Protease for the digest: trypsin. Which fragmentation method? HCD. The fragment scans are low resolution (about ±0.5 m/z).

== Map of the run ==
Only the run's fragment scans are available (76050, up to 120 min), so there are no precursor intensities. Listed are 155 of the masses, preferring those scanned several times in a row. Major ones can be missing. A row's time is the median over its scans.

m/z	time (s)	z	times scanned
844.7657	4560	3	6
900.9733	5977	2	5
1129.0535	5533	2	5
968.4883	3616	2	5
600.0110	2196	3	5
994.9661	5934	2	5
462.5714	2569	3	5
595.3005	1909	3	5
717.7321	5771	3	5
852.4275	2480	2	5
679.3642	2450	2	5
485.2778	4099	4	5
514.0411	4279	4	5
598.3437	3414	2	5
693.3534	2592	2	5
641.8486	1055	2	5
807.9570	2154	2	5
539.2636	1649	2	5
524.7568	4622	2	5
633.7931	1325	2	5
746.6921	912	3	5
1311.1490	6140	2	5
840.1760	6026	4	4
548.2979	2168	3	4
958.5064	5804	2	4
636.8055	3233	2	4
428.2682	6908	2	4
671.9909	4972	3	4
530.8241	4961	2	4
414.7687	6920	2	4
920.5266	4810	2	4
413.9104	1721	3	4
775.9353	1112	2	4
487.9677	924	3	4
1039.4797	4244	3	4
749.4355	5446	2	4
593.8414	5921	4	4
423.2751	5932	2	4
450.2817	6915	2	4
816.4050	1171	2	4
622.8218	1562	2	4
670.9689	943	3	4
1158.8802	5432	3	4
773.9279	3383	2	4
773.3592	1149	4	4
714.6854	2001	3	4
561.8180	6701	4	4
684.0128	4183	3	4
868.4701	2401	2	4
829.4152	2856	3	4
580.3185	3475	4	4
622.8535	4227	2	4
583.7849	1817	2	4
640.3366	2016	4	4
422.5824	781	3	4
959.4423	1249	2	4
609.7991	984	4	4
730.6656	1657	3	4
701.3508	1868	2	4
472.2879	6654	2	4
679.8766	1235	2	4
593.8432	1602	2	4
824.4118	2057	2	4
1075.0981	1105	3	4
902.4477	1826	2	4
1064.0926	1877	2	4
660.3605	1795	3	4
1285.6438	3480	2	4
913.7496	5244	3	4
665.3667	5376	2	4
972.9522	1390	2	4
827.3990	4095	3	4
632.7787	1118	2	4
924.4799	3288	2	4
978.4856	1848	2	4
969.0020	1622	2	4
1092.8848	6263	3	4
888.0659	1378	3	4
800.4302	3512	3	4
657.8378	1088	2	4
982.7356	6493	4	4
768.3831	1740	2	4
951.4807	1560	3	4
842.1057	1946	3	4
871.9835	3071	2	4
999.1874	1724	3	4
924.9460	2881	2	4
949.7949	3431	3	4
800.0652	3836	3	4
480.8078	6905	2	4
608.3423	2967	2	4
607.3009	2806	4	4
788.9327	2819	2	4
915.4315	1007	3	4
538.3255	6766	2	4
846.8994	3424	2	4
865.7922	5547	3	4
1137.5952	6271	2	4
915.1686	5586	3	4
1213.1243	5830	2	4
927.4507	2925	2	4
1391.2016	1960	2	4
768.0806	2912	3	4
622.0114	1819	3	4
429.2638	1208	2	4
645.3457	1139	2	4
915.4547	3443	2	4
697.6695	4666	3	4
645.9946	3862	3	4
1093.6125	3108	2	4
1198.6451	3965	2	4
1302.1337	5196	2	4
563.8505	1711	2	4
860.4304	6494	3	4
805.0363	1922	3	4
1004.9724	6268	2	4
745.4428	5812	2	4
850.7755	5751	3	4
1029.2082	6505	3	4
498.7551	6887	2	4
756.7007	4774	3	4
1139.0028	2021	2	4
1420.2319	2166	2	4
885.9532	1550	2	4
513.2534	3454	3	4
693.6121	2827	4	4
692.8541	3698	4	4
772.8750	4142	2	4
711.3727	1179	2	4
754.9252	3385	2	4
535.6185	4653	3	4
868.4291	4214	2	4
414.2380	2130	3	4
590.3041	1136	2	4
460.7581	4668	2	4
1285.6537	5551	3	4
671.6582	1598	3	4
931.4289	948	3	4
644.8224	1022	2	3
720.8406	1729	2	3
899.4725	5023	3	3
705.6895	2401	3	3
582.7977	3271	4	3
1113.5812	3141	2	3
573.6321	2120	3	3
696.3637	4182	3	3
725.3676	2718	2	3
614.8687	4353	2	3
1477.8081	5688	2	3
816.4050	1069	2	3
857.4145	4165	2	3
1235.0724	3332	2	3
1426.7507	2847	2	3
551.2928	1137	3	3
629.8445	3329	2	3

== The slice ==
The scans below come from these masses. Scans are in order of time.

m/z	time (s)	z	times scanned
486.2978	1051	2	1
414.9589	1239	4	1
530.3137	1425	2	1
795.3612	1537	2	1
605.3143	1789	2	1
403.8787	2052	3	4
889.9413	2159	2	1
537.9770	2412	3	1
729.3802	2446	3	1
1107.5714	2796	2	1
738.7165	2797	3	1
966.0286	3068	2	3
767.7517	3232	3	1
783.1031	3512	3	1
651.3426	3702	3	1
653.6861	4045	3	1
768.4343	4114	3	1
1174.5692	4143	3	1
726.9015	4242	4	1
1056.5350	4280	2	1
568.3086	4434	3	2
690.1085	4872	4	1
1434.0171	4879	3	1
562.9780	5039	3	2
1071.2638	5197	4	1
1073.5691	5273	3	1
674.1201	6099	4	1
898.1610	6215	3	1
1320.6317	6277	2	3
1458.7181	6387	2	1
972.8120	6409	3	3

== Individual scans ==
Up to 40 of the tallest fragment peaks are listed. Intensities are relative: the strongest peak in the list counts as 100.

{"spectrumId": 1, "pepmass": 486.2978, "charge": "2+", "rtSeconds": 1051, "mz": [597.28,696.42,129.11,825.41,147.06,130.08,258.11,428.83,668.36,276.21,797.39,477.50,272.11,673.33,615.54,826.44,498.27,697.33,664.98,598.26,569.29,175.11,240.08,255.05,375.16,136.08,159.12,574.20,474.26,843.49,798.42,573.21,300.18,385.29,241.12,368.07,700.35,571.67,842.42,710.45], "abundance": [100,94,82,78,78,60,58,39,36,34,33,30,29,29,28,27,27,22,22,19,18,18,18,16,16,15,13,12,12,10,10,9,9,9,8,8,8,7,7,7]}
Best hit: DRLIVVEK - almost certain
Peak identities: b5 (597.28); b6 (696.42); y1-18 (129.11); b7 (825.41); y1 (147.06); y2-18 (258.11); y7^2 (428.83); y2 (276.21); prec-18^2 (477.50); b2 (272.11); b7+i (826.44); b4 (498.27); b6+i (697.33); b5+i (598.26); y5-18 or a5 (569.29); b2-17 (255.05); y3 (375.16); y4 (474.26); b3 (385.29); b3-17 (368.07); y6 (700.35)

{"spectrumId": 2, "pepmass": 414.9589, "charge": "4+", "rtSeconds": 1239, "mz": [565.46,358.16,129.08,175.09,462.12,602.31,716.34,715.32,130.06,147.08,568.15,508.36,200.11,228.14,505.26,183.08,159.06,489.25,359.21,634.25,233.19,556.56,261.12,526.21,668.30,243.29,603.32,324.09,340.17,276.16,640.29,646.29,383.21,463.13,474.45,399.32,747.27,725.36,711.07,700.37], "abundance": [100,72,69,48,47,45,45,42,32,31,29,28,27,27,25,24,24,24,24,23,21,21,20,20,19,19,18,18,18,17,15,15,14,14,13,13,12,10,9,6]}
Best hit: AADAHMANKLEFPGGK - almost certain
Peak identities: y4 (358.16); y1-18 (129.08); y1 (147.08); y5 (505.26); y4+i (359.21); y6 (634.25); y3 (261.12); b7 (668.30); y4-18 (340.17); a7 (640.29); y13^2 (700.37)

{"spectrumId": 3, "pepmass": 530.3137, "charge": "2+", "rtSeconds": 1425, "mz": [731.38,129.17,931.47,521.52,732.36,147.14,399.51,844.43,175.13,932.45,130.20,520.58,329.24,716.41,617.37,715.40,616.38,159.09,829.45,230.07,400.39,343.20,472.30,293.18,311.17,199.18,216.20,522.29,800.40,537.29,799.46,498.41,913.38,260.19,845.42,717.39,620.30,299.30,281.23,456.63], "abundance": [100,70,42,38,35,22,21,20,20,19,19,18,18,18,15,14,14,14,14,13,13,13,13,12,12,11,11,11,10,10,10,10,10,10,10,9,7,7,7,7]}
Best hit: KSIPTSWLK - almost certain
Peak identities: y6 (731.38); y1-18 (129.17); y8 (931.47); prec-18^2 (521.52); y6+i (732.36); y1 (147.14); y7 (844.43); y8+i (932.45); b3 (329.24); Imm-W (159.09); b3-18 (311.17); b2-17 (199.18); b2 (216.20); b7 (800.40); y2 (260.19); y7+i (845.42)

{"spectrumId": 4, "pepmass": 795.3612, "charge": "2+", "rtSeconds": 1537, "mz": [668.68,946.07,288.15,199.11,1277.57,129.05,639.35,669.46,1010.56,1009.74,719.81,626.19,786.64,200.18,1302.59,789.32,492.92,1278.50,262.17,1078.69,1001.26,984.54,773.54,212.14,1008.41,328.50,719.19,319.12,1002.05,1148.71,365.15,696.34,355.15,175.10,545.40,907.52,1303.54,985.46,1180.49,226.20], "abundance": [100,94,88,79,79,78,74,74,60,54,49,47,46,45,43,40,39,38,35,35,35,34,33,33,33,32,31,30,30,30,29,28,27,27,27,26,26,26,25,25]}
Best hit: TPNPGN[+0.9840]TMSEQLGDK - highly likely
Peak identities: b2 (199.11); y12 (1277.57); y1-18 (129.05); y12^2 (639.35); prec-18^2 (786.64); y12+i (1278.50); y2 (262.17); y9 (1008.41); y3 (319.12); y13^2 (696.34); y8 (907.52); y11 (1180.49)

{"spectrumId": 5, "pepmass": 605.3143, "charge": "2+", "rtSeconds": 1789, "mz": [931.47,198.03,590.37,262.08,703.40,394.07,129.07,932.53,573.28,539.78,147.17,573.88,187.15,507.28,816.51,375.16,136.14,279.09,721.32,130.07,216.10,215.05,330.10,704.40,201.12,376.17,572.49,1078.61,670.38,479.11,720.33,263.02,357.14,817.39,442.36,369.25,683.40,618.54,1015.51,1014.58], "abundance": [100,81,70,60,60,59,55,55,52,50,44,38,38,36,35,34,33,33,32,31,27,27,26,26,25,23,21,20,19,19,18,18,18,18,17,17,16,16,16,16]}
Best hit: MM[+15.9949]DLISKIDK - almost certain
Peak identities: y8 (931.47); y5 (590.37); y2 (262.08); y6 (703.40); b3 (394.07); y1-18 (129.07); y8+i (932.53); y9^2 (539.78); y1 (147.17); b4 (507.28); y7 (816.51); y3 (375.16); b2 (279.09); y6+i (704.40); y9 (1078.61); a4 (479.11); y3-18 (357.14)

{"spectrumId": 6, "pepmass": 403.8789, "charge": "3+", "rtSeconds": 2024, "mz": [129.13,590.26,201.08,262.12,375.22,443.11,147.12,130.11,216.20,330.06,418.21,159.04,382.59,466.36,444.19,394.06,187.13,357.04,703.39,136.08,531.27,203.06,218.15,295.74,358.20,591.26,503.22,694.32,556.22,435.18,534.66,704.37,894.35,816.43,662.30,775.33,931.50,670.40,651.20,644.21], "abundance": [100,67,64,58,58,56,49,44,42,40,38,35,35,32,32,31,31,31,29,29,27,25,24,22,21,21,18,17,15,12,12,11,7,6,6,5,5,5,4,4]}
Same neutral mass as scan 5, in a different charge state, but 4 min later. The peaks in common include that scan's b3, y1, y2, y3, y5, y6, y7 and y8.
Best hit: MM[+15.9949]DLISKIDK - more likely than not / M[+15.9949]MDLISKIDK - less likely
The peaks do not settle the modification site.
Peak identities (best match): y1-18 (129.13); y5 (590.26); y2 (262.12); y3 (375.22); y1 (147.12); b7^2 (418.21); y8^2 (466.36); b3 (394.06); y6 (703.39); y9-17^2 or y9-18^2 (531.27); y5^2 (295.74); y5+i (591.26); y4 (503.22); y6+i (704.37); y7 (816.43); y8 (931.50)

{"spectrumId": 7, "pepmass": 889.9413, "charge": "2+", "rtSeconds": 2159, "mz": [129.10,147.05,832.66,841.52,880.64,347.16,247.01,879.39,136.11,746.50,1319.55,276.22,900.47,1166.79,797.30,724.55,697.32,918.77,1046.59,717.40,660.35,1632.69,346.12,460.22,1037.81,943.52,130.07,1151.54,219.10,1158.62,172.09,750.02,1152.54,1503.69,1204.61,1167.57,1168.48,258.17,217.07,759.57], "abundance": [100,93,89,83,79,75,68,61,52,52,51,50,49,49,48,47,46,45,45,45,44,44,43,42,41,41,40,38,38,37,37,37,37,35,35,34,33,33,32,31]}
Best hit: DMVFTREPGGTQLAEK - almost certain
Peak identities: y1-18 (129.10); y1 (147.05); y15^2 (832.66); prec-18^2 (880.64); y3 (347.16); b2 (247.01); b7 (879.39); y7 (746.50); b12 (1319.55); y2 (276.22); y9 (900.47); y13^2 (717.40); b12^2 (660.35); b15 (1632.69); b3 (346.12); y4 (460.22); a2 (219.10); b14 (1503.69)

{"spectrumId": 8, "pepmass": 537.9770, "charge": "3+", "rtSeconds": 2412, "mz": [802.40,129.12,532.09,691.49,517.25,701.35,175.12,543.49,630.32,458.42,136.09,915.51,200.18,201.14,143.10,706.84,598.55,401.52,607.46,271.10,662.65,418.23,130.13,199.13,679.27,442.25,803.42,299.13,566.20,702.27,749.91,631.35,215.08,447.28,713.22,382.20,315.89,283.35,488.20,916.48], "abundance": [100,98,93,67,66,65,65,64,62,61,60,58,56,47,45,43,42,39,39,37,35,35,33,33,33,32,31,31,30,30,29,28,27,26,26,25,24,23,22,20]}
Best hit: QAAQQGIITAIVKDR - almost certain
Peak identities: y7 (802.40); prec-18^3 (532.09); y4 (517.25); y6 (701.35); y1 (175.12); y10^2 (543.49); y5 (630.32); y8^2 (458.42); y8 (915.51); b2 or b4^2 (200.18); y13^2 (706.84); y7^2 (401.52); y11^2 (607.46); b3 (271.10); y3 (418.23); y7+i (803.42); b6-18 (566.20); y6+i (702.27); y5+i (631.35); b9-18^2 (447.28); b4-17 (382.20); y5^2 (315.89); y8+i (916.48)

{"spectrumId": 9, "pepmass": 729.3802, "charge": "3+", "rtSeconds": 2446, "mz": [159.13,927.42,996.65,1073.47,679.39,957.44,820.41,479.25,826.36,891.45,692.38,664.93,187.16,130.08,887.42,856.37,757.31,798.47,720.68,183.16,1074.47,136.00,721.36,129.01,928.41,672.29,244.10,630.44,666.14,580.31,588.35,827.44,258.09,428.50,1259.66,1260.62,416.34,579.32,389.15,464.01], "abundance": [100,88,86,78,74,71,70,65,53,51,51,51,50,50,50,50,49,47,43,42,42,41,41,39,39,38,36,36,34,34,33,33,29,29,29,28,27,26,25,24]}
Best hit: SRDAQAAGVAWGEADITAIKR - highly likely
Peak identities: Imm-W (159.13); b10 (927.42); y10 (1073.47); y8 (887.42); b9 (856.37); b8 (757.31); y10+i (1074.47); b10+i (928.41); b2 (244.10); y11^2 (630.44); y5 (588.35); b9^2 (428.50); y11 (1259.66); y11+i (1260.62); y3 (416.34); b10^2 (464.01)

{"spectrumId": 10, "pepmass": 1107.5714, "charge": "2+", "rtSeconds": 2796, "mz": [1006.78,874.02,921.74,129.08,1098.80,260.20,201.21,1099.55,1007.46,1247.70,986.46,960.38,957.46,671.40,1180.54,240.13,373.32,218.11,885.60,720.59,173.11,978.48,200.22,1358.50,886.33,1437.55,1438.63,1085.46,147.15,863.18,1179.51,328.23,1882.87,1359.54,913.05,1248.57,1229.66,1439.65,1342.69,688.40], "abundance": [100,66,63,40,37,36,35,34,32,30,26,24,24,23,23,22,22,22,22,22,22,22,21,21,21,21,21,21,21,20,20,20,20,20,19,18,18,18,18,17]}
Best hit: SDNPSITRDVSGEGVQQALLK - highly likely
Peak identities: y19^2 (1006.78); b18^2 (921.74); y1-18 (129.08); prec-18^2 (1098.80); y2 (260.20); prec-17^2 (1099.55); b9 (986.46); y3 (373.32); b13 (1358.50); b10 (1085.46); y1 (147.15); b13+i (1359.54); b12 (1229.66)

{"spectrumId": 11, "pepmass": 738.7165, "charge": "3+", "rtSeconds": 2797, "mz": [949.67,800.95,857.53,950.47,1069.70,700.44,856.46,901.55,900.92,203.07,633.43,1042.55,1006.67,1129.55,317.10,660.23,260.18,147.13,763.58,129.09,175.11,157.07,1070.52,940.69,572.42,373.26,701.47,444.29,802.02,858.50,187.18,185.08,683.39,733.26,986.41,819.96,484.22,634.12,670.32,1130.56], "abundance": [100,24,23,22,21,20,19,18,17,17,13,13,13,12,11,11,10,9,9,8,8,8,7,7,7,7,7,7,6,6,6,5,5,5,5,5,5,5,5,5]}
The same neutral mass as scan 10, in a different charge state and at about the same time. The peaks in common include that scan's b9, y1, y2, y3 and y19^2.
Best hit: SDNPSITRDVSGEGVQQALLK - almost certain
Peak identities: y18^2 (949.67); y15^2 (800.95); y16^2 (857.53); y6 (700.44); y8 (856.46); y17^2 (900.92); b2 (203.07); y18^3 (633.43); y10 (1042.55); y19^2 (1006.67); y11 (1129.55); b3 (317.10); y2 (260.18); y1 (147.13); y1-18 (129.09); a2 (175.11); y18-18^2 (940.69); y5 (572.42); y3 (373.26); y6+i (701.47); y4 (444.29); y3^2 (187.18); b2-18 (185.08); y6-17 (683.39); b9 (986.41); b5-17 (484.22); y11+i (1130.56)

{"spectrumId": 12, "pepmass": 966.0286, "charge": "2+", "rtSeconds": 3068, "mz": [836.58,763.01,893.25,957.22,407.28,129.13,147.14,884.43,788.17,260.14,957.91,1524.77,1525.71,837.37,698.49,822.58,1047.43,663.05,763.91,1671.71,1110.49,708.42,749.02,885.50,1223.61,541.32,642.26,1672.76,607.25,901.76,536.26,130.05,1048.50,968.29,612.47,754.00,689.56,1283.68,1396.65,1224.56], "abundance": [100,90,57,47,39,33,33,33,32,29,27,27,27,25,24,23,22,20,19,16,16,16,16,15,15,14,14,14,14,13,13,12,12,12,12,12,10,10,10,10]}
Best hit: KVEERELPELTAEFIK - almost certain
Peak identities: b14^2 (836.58); b13^2 (763.01); b15^2 or y15-18^2 (893.25); prec-18^2 (957.22); y3 (407.28); y1-18 (129.13); y1 (147.14); b7 (884.43); y13^2 (788.17); y2 (260.14); prec-17^2 (957.91); b13 (1524.77); b13+i (1525.71); b12^2 (698.49); y9 (1047.43); b11^2 (663.05); b14 (1671.71); b9 (1110.49); y6 (708.42); b7+i (885.50); b10 (1223.61); b5 (642.26); b14+i (1672.76); y5 (607.25); y4 (536.26); y9+i (1048.50); b10^2 (612.47); b10+i (1224.56)

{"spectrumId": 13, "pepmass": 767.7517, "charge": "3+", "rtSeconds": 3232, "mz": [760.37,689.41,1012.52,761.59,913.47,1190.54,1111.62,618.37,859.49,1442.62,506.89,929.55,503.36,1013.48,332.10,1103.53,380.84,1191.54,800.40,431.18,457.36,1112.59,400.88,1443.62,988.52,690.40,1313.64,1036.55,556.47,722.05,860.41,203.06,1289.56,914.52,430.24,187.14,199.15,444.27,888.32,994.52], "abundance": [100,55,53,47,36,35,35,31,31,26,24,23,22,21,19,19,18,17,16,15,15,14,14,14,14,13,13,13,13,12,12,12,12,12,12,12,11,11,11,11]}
Best hit: ETNVSRIIVVSDEVAADTVRK - almost certain
Peak identities: y7 (760.37); y6 (689.41); b9 (1012.52); b8 (913.47); y11 (1190.54); b10 (1111.62); y5 (618.37); y8 (859.49); b13 (1442.62); b9^2 (506.89); y17^2 (929.55); y4 (503.36); b9+i (1013.48); y10 (1103.53); y7^2 (380.84); y11+i (1191.54); b7 (800.40); b8^2 (457.36); b10+i (1112.59); b7^2 (400.88); b13+i (1443.62); y9 (988.52); y6+i (690.40); b12 (1313.64); y19^2 (1036.55); b10^2 (556.47); b13^2 (722.05); y8+i (860.41); a2 (203.06); y12 (1289.56); b8+i (914.52); y8^2 (430.24); b4 (444.27); b9-18 (994.52)

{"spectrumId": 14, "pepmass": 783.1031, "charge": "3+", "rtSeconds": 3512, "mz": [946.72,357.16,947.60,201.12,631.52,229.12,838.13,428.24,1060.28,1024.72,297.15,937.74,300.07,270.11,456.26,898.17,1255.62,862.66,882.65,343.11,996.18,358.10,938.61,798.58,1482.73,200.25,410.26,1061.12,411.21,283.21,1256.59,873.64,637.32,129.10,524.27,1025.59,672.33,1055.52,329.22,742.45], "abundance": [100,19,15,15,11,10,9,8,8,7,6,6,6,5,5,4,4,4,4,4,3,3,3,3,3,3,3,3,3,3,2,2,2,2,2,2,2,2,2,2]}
Best hit: DIAGVPAQINIAEVRKPELDAK - almost certain
Peak identities: y17^2 (946.72); b4 (357.16); a2 or y2-17 (201.12); y17^3 (631.52); b2 (229.12); b16^2 (838.13); y4-18 or a5 (428.24); y20^2 (1060.28); y19^2 (1024.72); b3 (300.07); b5 (456.26); y16^2 (898.17); y11 (1255.62); y15^2 (862.66); y18^2 (996.18); b4+i (358.10); y14^2 (798.58); y13 (1482.73); y11+i (1256.59); y1-18 (129.10); y6 (672.33); y9 (1055.52)

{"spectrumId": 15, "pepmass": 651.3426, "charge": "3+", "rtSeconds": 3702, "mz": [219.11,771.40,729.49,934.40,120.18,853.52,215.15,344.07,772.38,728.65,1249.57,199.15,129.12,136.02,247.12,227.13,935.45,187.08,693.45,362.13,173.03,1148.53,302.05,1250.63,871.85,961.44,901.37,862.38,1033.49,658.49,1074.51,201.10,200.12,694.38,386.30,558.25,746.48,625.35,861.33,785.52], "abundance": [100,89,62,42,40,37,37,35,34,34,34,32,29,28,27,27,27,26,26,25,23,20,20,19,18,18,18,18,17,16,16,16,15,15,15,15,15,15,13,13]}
Best hit: FVDVEITDVYPNSLRGK - almost certain
Peak identities: a2 (219.11); y7 (771.40); y8 (934.40); Imm-F (120.18); y15^2 (853.52); b3-18 (344.07); y7+i (772.38); y11 (1249.57); y1-18 (129.12); Imm-Y (136.02); b2 (247.12); y8+i (935.45); y2-17 (187.08); b3 (362.13); y10 (1148.53); y11+i (1250.63); b8-18 (901.37); y9 (1033.49); y7^2 (386.30); y13^2 (746.48); y11^2 (625.35)

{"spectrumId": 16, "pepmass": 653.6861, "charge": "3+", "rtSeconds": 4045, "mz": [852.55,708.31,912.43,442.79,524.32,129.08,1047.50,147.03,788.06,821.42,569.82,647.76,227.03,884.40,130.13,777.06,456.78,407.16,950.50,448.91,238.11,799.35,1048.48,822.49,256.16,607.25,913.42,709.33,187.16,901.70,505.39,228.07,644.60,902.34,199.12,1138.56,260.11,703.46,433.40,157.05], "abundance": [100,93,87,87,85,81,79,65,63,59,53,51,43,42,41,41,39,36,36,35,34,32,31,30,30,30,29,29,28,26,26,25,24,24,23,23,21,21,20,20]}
Against scan 12, this peptide measures about 27.99 Da heavier. Recurring here: that scan's y1, y2, y3, y5, y6, y9 and y13^2. Shifted by that mass, divided by the ion's charge: that scan's b7 to 912.43, b9 to 1138.56, b13^2 to 777.06.
Best hit: [+27.9949]-KVEERELPELTAEFIK - highly likely
Peak identities: y14^2 (852.55); y6 (708.31); b7 (912.43); y9^2 (524.32); a1 or y1-18 (129.08); y9 (1047.50); y1 (147.03); y13^2 (788.06); y7 (821.42); b9^2 (569.82); prec-18^3 (647.76); b13^2 (777.06); b7^2 (456.78); y3 (407.16); y8 (950.50); b2-18 (238.11); b6 (799.35); y9+i (1048.48); y7+i (822.49); b2 (256.16); y5 (607.25); b7+i (913.42); y6+i (709.33); y15^2 (901.70); b8^2 (505.39); b9 (1138.56); y2 (260.11); b12-18^2 (703.46); b1 (157.05)

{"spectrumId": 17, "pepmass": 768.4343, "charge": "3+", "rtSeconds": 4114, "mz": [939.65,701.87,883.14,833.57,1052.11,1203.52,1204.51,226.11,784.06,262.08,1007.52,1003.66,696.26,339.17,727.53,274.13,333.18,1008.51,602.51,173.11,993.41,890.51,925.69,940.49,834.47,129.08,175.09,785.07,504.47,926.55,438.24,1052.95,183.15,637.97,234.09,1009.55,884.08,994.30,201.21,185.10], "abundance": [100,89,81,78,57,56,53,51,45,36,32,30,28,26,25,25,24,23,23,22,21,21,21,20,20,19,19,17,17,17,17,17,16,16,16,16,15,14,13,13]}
Best hit: SLPQLVVLSNLELSDNRHIR - almost certain
Peak identities: y16^2 (939.65); y18^3 (701.87); y15^2 (883.14); y14^2 (833.57); y18^2 (1052.11); y13^2 (784.06); y17^2 (1003.66); y12^2 (727.53); a2 (173.11); y8-17 (993.41); y1 (175.09); b2-18 (183.15); y8-17+i (994.30); b2 (201.21)

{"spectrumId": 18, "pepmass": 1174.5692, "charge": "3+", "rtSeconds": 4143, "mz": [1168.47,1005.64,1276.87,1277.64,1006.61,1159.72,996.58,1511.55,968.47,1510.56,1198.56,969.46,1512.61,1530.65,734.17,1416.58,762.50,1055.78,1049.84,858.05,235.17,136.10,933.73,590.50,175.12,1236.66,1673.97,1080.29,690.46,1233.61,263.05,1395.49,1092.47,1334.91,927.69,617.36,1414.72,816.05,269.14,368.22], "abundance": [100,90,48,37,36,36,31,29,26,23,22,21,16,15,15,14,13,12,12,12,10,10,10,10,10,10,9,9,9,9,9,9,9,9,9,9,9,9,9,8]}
Best hit: SGETQAVDKTDTIAIPNGVITSSSGYITNGYM[+15.9949]SK - about even
Peak identities: prec-18^3 (1168.47); b20^2 (1005.64); y19^2 (996.58); y14 (1511.55); y29^2 (1510.56); y14+i (1512.61); b15 (1530.65); y30^3 (1049.84); Imm-Y (136.10); y11 (1236.66); b12 (1233.61); b28-18^2 (1395.49); y9 (1092.47); b12^2 (617.36)

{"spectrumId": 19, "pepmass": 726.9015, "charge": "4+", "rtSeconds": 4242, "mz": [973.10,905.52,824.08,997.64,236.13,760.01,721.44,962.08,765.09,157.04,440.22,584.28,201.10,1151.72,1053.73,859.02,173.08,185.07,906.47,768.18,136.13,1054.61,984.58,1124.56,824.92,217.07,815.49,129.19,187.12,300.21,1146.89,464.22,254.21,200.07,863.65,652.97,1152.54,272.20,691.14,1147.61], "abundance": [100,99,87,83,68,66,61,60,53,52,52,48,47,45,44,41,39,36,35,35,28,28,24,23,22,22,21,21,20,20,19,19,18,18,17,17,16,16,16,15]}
Best hit: AISIVENALAIYGAPIYVRHEVVHNR - highly likely
Peak identities: y15^2 (905.52); y14^2 (824.08); y17^2 (997.64); y12^2 (760.01); y16^2 (962.08); y20^3 (765.09); a2 or y1-18 (157.04); b2 (185.07); Imm-Y (136.13); y20^2 (1146.89); b3-18 (254.21); b3 (272.20)

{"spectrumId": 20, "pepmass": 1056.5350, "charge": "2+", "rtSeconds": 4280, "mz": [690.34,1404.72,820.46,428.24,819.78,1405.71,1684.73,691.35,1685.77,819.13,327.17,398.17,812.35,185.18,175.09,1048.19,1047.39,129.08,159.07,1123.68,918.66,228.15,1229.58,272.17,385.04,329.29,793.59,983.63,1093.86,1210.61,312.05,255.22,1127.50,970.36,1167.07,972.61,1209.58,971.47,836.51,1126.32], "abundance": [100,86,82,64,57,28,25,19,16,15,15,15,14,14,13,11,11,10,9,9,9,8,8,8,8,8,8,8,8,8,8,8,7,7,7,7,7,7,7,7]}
Best hit: [+42.0106]-AAAAAAGPEMVRGQVFDVGPR - almost certain
Peak identities: y6 (690.34); b15-18 (1404.72); y4 (428.24); b17 (1684.73); y6+i (691.35); b17+i (1685.77); b4 (327.17); b5 (398.17); b2 (185.18); y1 (175.09); prec-18^2 (1047.39); a3 (228.15); y11 (1229.58); y2 (272.17); y3 (329.29); y3-17 (312.05); y2-17 (255.22)

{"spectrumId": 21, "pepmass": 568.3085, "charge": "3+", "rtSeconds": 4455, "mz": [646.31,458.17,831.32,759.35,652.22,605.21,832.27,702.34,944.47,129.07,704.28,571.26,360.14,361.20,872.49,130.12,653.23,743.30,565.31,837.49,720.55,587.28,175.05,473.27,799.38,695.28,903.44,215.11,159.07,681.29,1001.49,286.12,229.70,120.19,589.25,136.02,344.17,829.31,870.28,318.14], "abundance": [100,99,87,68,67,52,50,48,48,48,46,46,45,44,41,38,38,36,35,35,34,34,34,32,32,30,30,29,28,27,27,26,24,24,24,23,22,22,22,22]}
Best hit: RLATM[+15.9949]GLIEMIPWR - almost certain
Peak identities: b6 (646.31); y3 (458.17); y6 (831.32); b7 (759.35); y6+i (832.27); y5 (702.34); y7 (944.47); a1 (129.07); y4 (571.26); y2 (361.20); b8 (872.49); y1 (175.05); Imm-W (159.07); b9 (1001.49); y4^2 or b5-18^2 (286.12); y3^2 (229.70); b5 (589.25); b2^2 (136.02); y2-17 (344.17)

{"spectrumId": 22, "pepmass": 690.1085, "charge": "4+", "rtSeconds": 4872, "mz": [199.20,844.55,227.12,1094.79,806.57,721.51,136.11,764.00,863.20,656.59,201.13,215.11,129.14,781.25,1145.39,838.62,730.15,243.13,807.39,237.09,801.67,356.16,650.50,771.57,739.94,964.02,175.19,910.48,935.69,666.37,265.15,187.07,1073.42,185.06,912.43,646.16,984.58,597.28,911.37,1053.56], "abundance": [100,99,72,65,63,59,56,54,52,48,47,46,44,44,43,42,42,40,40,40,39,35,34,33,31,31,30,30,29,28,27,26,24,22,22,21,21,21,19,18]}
Best hit: ILEITPERVIDFSGNYEDYLRSK - highly likely
Peak identities: a2 (199.20); y21^3 (844.55); b2 (227.12); y18^2 (1094.79); Imm-Y (136.11); y19^3 (764.00); y1-18 (129.14); y6 (781.25); y19^2 (1145.39); y18^3 (730.15); y20^3 (801.67); b3 (356.16); y12^2 (739.94); y7 (910.48); y5 or y11^2 (666.37); y8 (1073.42); y7+i (911.37)

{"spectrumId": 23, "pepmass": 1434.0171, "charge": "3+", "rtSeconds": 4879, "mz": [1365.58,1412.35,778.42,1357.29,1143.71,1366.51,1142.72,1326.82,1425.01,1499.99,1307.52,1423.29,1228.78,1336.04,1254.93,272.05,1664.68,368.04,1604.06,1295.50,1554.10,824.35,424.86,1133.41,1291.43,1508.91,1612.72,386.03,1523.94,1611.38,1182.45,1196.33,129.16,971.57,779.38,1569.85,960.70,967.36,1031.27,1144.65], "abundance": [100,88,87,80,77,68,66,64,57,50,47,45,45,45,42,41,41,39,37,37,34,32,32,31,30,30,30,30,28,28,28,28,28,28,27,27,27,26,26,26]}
Best hit: KGVTPDIIM[+15.9949]PTGNEETETGEKFEDNALPWDSIDAATYVK at M+2 - about even / KGVTPDIIM[+15.9949]PTGN[+0.9840]EETETGEKFEDNALPWDSIDAATYVK at M+1 - less likely
Deamidation and a 13C precursor both add about 1 Da.
Peak identities (best match): y12 (1365.58); y12+i (1366.51); y30^2 (1664.68); b8 or y22^3 (824.35); b4 (386.03); b22^2 (1196.33); y1-18 (129.16); b9 (971.57); y9 (967.36)

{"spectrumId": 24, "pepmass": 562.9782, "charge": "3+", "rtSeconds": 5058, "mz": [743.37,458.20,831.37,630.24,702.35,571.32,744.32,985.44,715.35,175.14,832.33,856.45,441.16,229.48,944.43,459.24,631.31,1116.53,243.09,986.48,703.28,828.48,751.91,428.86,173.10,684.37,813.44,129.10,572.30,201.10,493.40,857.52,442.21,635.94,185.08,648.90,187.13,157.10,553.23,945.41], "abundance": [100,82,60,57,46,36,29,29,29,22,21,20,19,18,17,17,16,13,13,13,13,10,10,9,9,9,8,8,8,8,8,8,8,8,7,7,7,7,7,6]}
Against scan 21, this peptide measures about 15.99 Da lighter. Recurring here: that scan's y1, y3, y4, y5, y6 and y7. Moved by the same mass: scan 21's b6 to 630.24, b7 to 743.37, b8 to 856.45, b9 to 985.44.
Best hit: RLATMGLIEMIPWR - almost certain
Peak identities: b7 (743.37); y3 (458.20); y6 (831.37); b6 (630.24); y5 (702.35); y4 (571.32); b7+i (744.32); b9 (985.44); y1 (175.14); y6+i (832.33); b8 (856.45); y3-17 (441.16); y7 (944.43); y3+i (459.24); b6+i (631.31); b10 (1116.53); b9+i (986.48); y5+i (703.28); b8^2 (428.86); y5-18 (684.37); y6-18 (813.44); a1 (129.10); y4+i (572.30); b9^2 (493.40); b8+i (857.52); y1-18 (157.10); y4-18 (553.23); y7+i (945.41)

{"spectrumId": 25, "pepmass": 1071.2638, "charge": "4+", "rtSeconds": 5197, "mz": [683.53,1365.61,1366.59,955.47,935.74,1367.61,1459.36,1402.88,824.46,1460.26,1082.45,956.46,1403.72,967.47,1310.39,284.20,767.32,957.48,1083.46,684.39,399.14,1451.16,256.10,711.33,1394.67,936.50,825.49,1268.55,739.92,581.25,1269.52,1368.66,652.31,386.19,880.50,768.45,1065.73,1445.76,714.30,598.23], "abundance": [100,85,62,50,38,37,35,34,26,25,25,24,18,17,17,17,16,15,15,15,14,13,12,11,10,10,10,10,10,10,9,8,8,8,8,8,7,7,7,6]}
Best hit: KGVTPDIIMPTGNEETETGEKFEDNALPWDSIDAATYVK - almost certain
Peak identities: y12^2 (683.53); y12 (1365.61); y12+i (1366.59); b9 (955.47); b26^3 (935.74); b27^2 (1459.36); b26^2 (1402.88); b8 (824.46); y10 (1082.45); b9+i (956.46); y9 (967.47); b24^2 (1310.39); y7 (767.32); y10+i (1083.46); y4^2 (256.10); b7 (711.33); b8+i (825.49); y11 (1268.55); y13^2 (739.92); y5 (581.25); y11+i (1269.52); y6 (652.31); b4 (386.19); y8 (880.50); y7+i (768.45); b6 (598.23)

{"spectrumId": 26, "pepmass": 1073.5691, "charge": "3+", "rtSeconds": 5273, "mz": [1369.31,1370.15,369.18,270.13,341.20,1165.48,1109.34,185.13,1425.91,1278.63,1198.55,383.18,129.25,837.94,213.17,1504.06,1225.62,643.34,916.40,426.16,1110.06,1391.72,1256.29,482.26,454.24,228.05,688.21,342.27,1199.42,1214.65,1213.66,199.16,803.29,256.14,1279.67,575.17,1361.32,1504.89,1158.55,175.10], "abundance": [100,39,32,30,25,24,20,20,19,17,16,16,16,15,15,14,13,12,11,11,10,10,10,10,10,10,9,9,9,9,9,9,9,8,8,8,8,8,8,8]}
Best hit: LVGVIPEDQSVLRASN[+0.9840]QGEPVILDINADAGK - about even / LVGVIPEDQSVLRASNQ[+0.9840]GEPVILDINADAGK - less likely / LVGVIPEDQ[+0.9840]SVLRASNQGEPVILDINADAGK - less likely
The peaks do not settle the modification site.
Peak identities (best match): y26^2 (1369.31); b4 (369.18); b3 (270.13); a4 (341.20); a2 (185.13); y27^2 (1425.91); y23^2 (1198.55); y24^3 (837.94); b2 (213.17); y29^2 (1504.06); y12 (1225.62); y9 (916.40); y24^2 (1256.29); b5 (482.26); a5 (454.24); y7 (688.21); y8 (803.29); y6 (575.17)

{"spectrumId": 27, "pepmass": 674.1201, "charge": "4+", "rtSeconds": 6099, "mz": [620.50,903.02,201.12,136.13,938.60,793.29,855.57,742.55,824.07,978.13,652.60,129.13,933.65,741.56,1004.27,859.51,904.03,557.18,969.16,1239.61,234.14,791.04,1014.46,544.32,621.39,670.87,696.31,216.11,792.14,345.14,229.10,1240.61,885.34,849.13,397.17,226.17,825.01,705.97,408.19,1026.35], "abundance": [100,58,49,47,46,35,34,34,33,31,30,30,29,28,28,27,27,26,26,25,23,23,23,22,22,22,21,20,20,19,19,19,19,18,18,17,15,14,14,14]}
Best hit: DIADAVTAAGVEVAK[+43.0058]SEVRLPNGVLR - about even
Peak identities: y11^2 (620.50); a2 (201.12); y15^2 (855.57); y17^2 (933.65); y13^2 (741.56); y18^2 (969.16); y11 (1239.61); y14^2 (791.04); b2 (229.10); y11+i (1240.61); b10 (885.34); b4-18 (397.17); y12^2 (705.97)

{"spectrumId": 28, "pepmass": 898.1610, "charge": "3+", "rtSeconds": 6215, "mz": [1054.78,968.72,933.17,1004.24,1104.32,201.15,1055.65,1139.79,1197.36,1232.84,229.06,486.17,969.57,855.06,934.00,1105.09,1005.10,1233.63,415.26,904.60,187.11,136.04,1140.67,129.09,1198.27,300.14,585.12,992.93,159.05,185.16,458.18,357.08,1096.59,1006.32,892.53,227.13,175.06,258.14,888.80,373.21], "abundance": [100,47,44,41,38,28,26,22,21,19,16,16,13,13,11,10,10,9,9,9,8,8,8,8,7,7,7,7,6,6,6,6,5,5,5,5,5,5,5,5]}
Best hit: DIADAVTAAGVEVAK[+42.0106]SEVRLPNGVLR - less likely
Peak identities: y20^2 (1054.78); y18^2 (968.72); y17^2 (933.17); y19^2 (1004.24); y21^2 (1104.32); a2 (201.15); y22^2 (1139.79); y23^2 (1197.36); y24^2 (1232.84); b2 (229.06); b5 (486.17); y15^2 (855.06); b4 (415.26); y16^2 (904.60); b3 (300.14); b6 (585.12); a5 (458.18); y1 (175.06)

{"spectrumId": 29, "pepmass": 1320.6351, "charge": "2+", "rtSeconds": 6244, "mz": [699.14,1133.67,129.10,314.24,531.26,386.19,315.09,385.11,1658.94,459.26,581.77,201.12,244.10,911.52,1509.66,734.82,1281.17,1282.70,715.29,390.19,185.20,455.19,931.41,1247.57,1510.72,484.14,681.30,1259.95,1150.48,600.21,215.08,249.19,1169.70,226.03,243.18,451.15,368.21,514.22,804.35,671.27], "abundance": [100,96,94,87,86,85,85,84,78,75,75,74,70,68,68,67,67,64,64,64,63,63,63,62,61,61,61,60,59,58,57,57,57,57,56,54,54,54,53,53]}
Best hit: SLIASQVWDMNFDSDTN[+0.9840]AIDVAVK - highly likely
Peak identities: b7 (699.14); y11 (1133.67); y1-18 (129.10); b3 (314.24); y5 (531.26); b4 (385.11); b2 (201.12); y14 (1509.66); y7 (715.29); y9 (931.41); y14+i (1510.72); b7-18 (681.30); b6 (600.21)

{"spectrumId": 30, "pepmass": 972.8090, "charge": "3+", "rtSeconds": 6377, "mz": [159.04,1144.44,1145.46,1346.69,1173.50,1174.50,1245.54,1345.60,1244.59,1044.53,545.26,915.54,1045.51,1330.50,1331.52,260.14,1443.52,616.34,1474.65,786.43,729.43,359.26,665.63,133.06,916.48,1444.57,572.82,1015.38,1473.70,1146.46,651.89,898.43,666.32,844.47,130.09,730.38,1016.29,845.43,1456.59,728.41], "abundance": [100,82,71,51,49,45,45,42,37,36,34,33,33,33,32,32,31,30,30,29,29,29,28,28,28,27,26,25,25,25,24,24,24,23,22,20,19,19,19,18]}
Best hit: MDPTRGQSAAEWLQTAEEADIAWVLK - almost certain
Peak identities: Imm-W (159.04); b11 (1144.44); b11+i (1145.46); y10 (1173.50); y10+i (1174.50); y12 (1345.60); y11 (1244.59); y9 (1044.53); y4 (545.26); y8 (915.54); b12 (1330.50); b12+i (1331.52); y2 (260.14); b13 (1443.52); y5 (616.34); b14^2 or b7 (786.43); y6 (729.43); y3 (359.26); b12^2 (665.63); b13+i (1444.57); b11^2 (572.82); b10 (1015.38); y13 (1473.70); y8-17 (898.43); y7 (844.47); y1-17 (130.09); b10+i (1016.29); y13-17 (1456.59); y13-18^2 (728.41)

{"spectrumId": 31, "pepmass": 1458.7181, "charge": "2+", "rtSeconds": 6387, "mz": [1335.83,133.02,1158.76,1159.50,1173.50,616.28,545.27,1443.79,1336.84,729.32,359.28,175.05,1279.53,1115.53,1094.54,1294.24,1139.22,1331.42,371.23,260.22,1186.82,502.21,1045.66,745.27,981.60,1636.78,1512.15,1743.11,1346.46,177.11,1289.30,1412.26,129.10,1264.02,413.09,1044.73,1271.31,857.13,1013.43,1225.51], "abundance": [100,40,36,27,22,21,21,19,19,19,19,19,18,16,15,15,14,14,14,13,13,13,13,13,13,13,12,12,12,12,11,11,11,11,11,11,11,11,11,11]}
The same neutral mass as scan 30, in a different charge state and at about the same time. Shared peaks include scan 30's b13, y2, y3, y4, y5, y6, y9 and y10.
Best hit: MDPTRGQSAAEWLQTAEEADIAWVLK - highly likely
Peak identities: y24^2 (1335.83); y21^2 (1158.76); y10 (1173.50); y5 (616.28); y4 (545.27); b13 (1443.79); y6 (729.32); y3 (359.28); b23^2 (1279.53); b20^2 (1094.54); y2 (260.22); b22^2 (1186.82); y1-18 (129.10); y9 (1044.73); y18-18^2 (1013.43)

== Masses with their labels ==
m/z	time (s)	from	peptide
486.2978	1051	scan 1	DRLIVVEK
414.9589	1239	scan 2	AADAHMANKLEFPGGK
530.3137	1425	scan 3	KSIPTSWLK
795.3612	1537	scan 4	TPNPGN[+0.9840]TMSEQLGDK
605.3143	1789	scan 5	MM[+15.9949]DLISKIDK
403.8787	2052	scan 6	MM[+15.9949]DLISKIDK (site uncertain)
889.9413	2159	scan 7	DMVFTREPGGTQLAEK
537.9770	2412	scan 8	QAAQQGIITAIVKDR
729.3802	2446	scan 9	SRDAQAAGVAWGEADITAIKR
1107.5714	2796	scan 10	SDNPSITRDVSGEGVQQALLK
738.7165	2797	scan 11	SDNPSITRDVSGEGVQQALLK
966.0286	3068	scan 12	KVEERELPELTAEFIK
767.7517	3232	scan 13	ETNVSRIIVVSDEVAADTVRK
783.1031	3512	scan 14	DIAGVPAQINIAEVRKPELDAK
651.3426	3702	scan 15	FVDVEITDVYPNSLRGK
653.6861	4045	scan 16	[+27.9949]-KVEERELPELTAEFIK
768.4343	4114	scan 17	SLPQLVVLSNLELSDNRHIR
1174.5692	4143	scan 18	SGETQAVDKTDTIAIPNGVITSSSGYITNGYM[+15.9949]SK (uncertain)
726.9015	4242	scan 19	AISIVENALAIYGAPIYVRHEVVHNR
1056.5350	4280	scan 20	[+42.0106]-AAAAAAGPEMVRGQVFDVGPR
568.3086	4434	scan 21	RLATM[+15.9949]GLIEMIPWR
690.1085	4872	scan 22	ILEITPERVIDFSGNYEDYLRSK
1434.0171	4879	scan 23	KGVTPDIIM[+15.9949]PTGNEETETGEKFEDNALPWDSIDAATYVK at M+2 (only a guess)
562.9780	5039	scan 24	RLATMGLIEMIPWR
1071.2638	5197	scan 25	KGVTPDIIMPTGNEETETGEKFEDNALPWDSIDAATYVK
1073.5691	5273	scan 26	LVGVIPEDQSVLRASN[+0.9840]QGEPVILDINADAGK (site uncertain)
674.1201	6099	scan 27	DIADAVTAAGVEVAK[+43.0058]SEVRLPNGVLR (only a guess)
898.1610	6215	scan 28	DIADAVTAAGVEVAK[+42.0106]SEVRLPNGVLR (only a guess)
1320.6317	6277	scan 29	SLIASQVWDMNFDSDTN[+0.9840]AIDVAVK
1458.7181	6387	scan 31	MDPTRGQSAAEWLQTAEEADIAWVLK
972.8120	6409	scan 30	MDPTRGQSAAEWLQTAEEADIAWVLK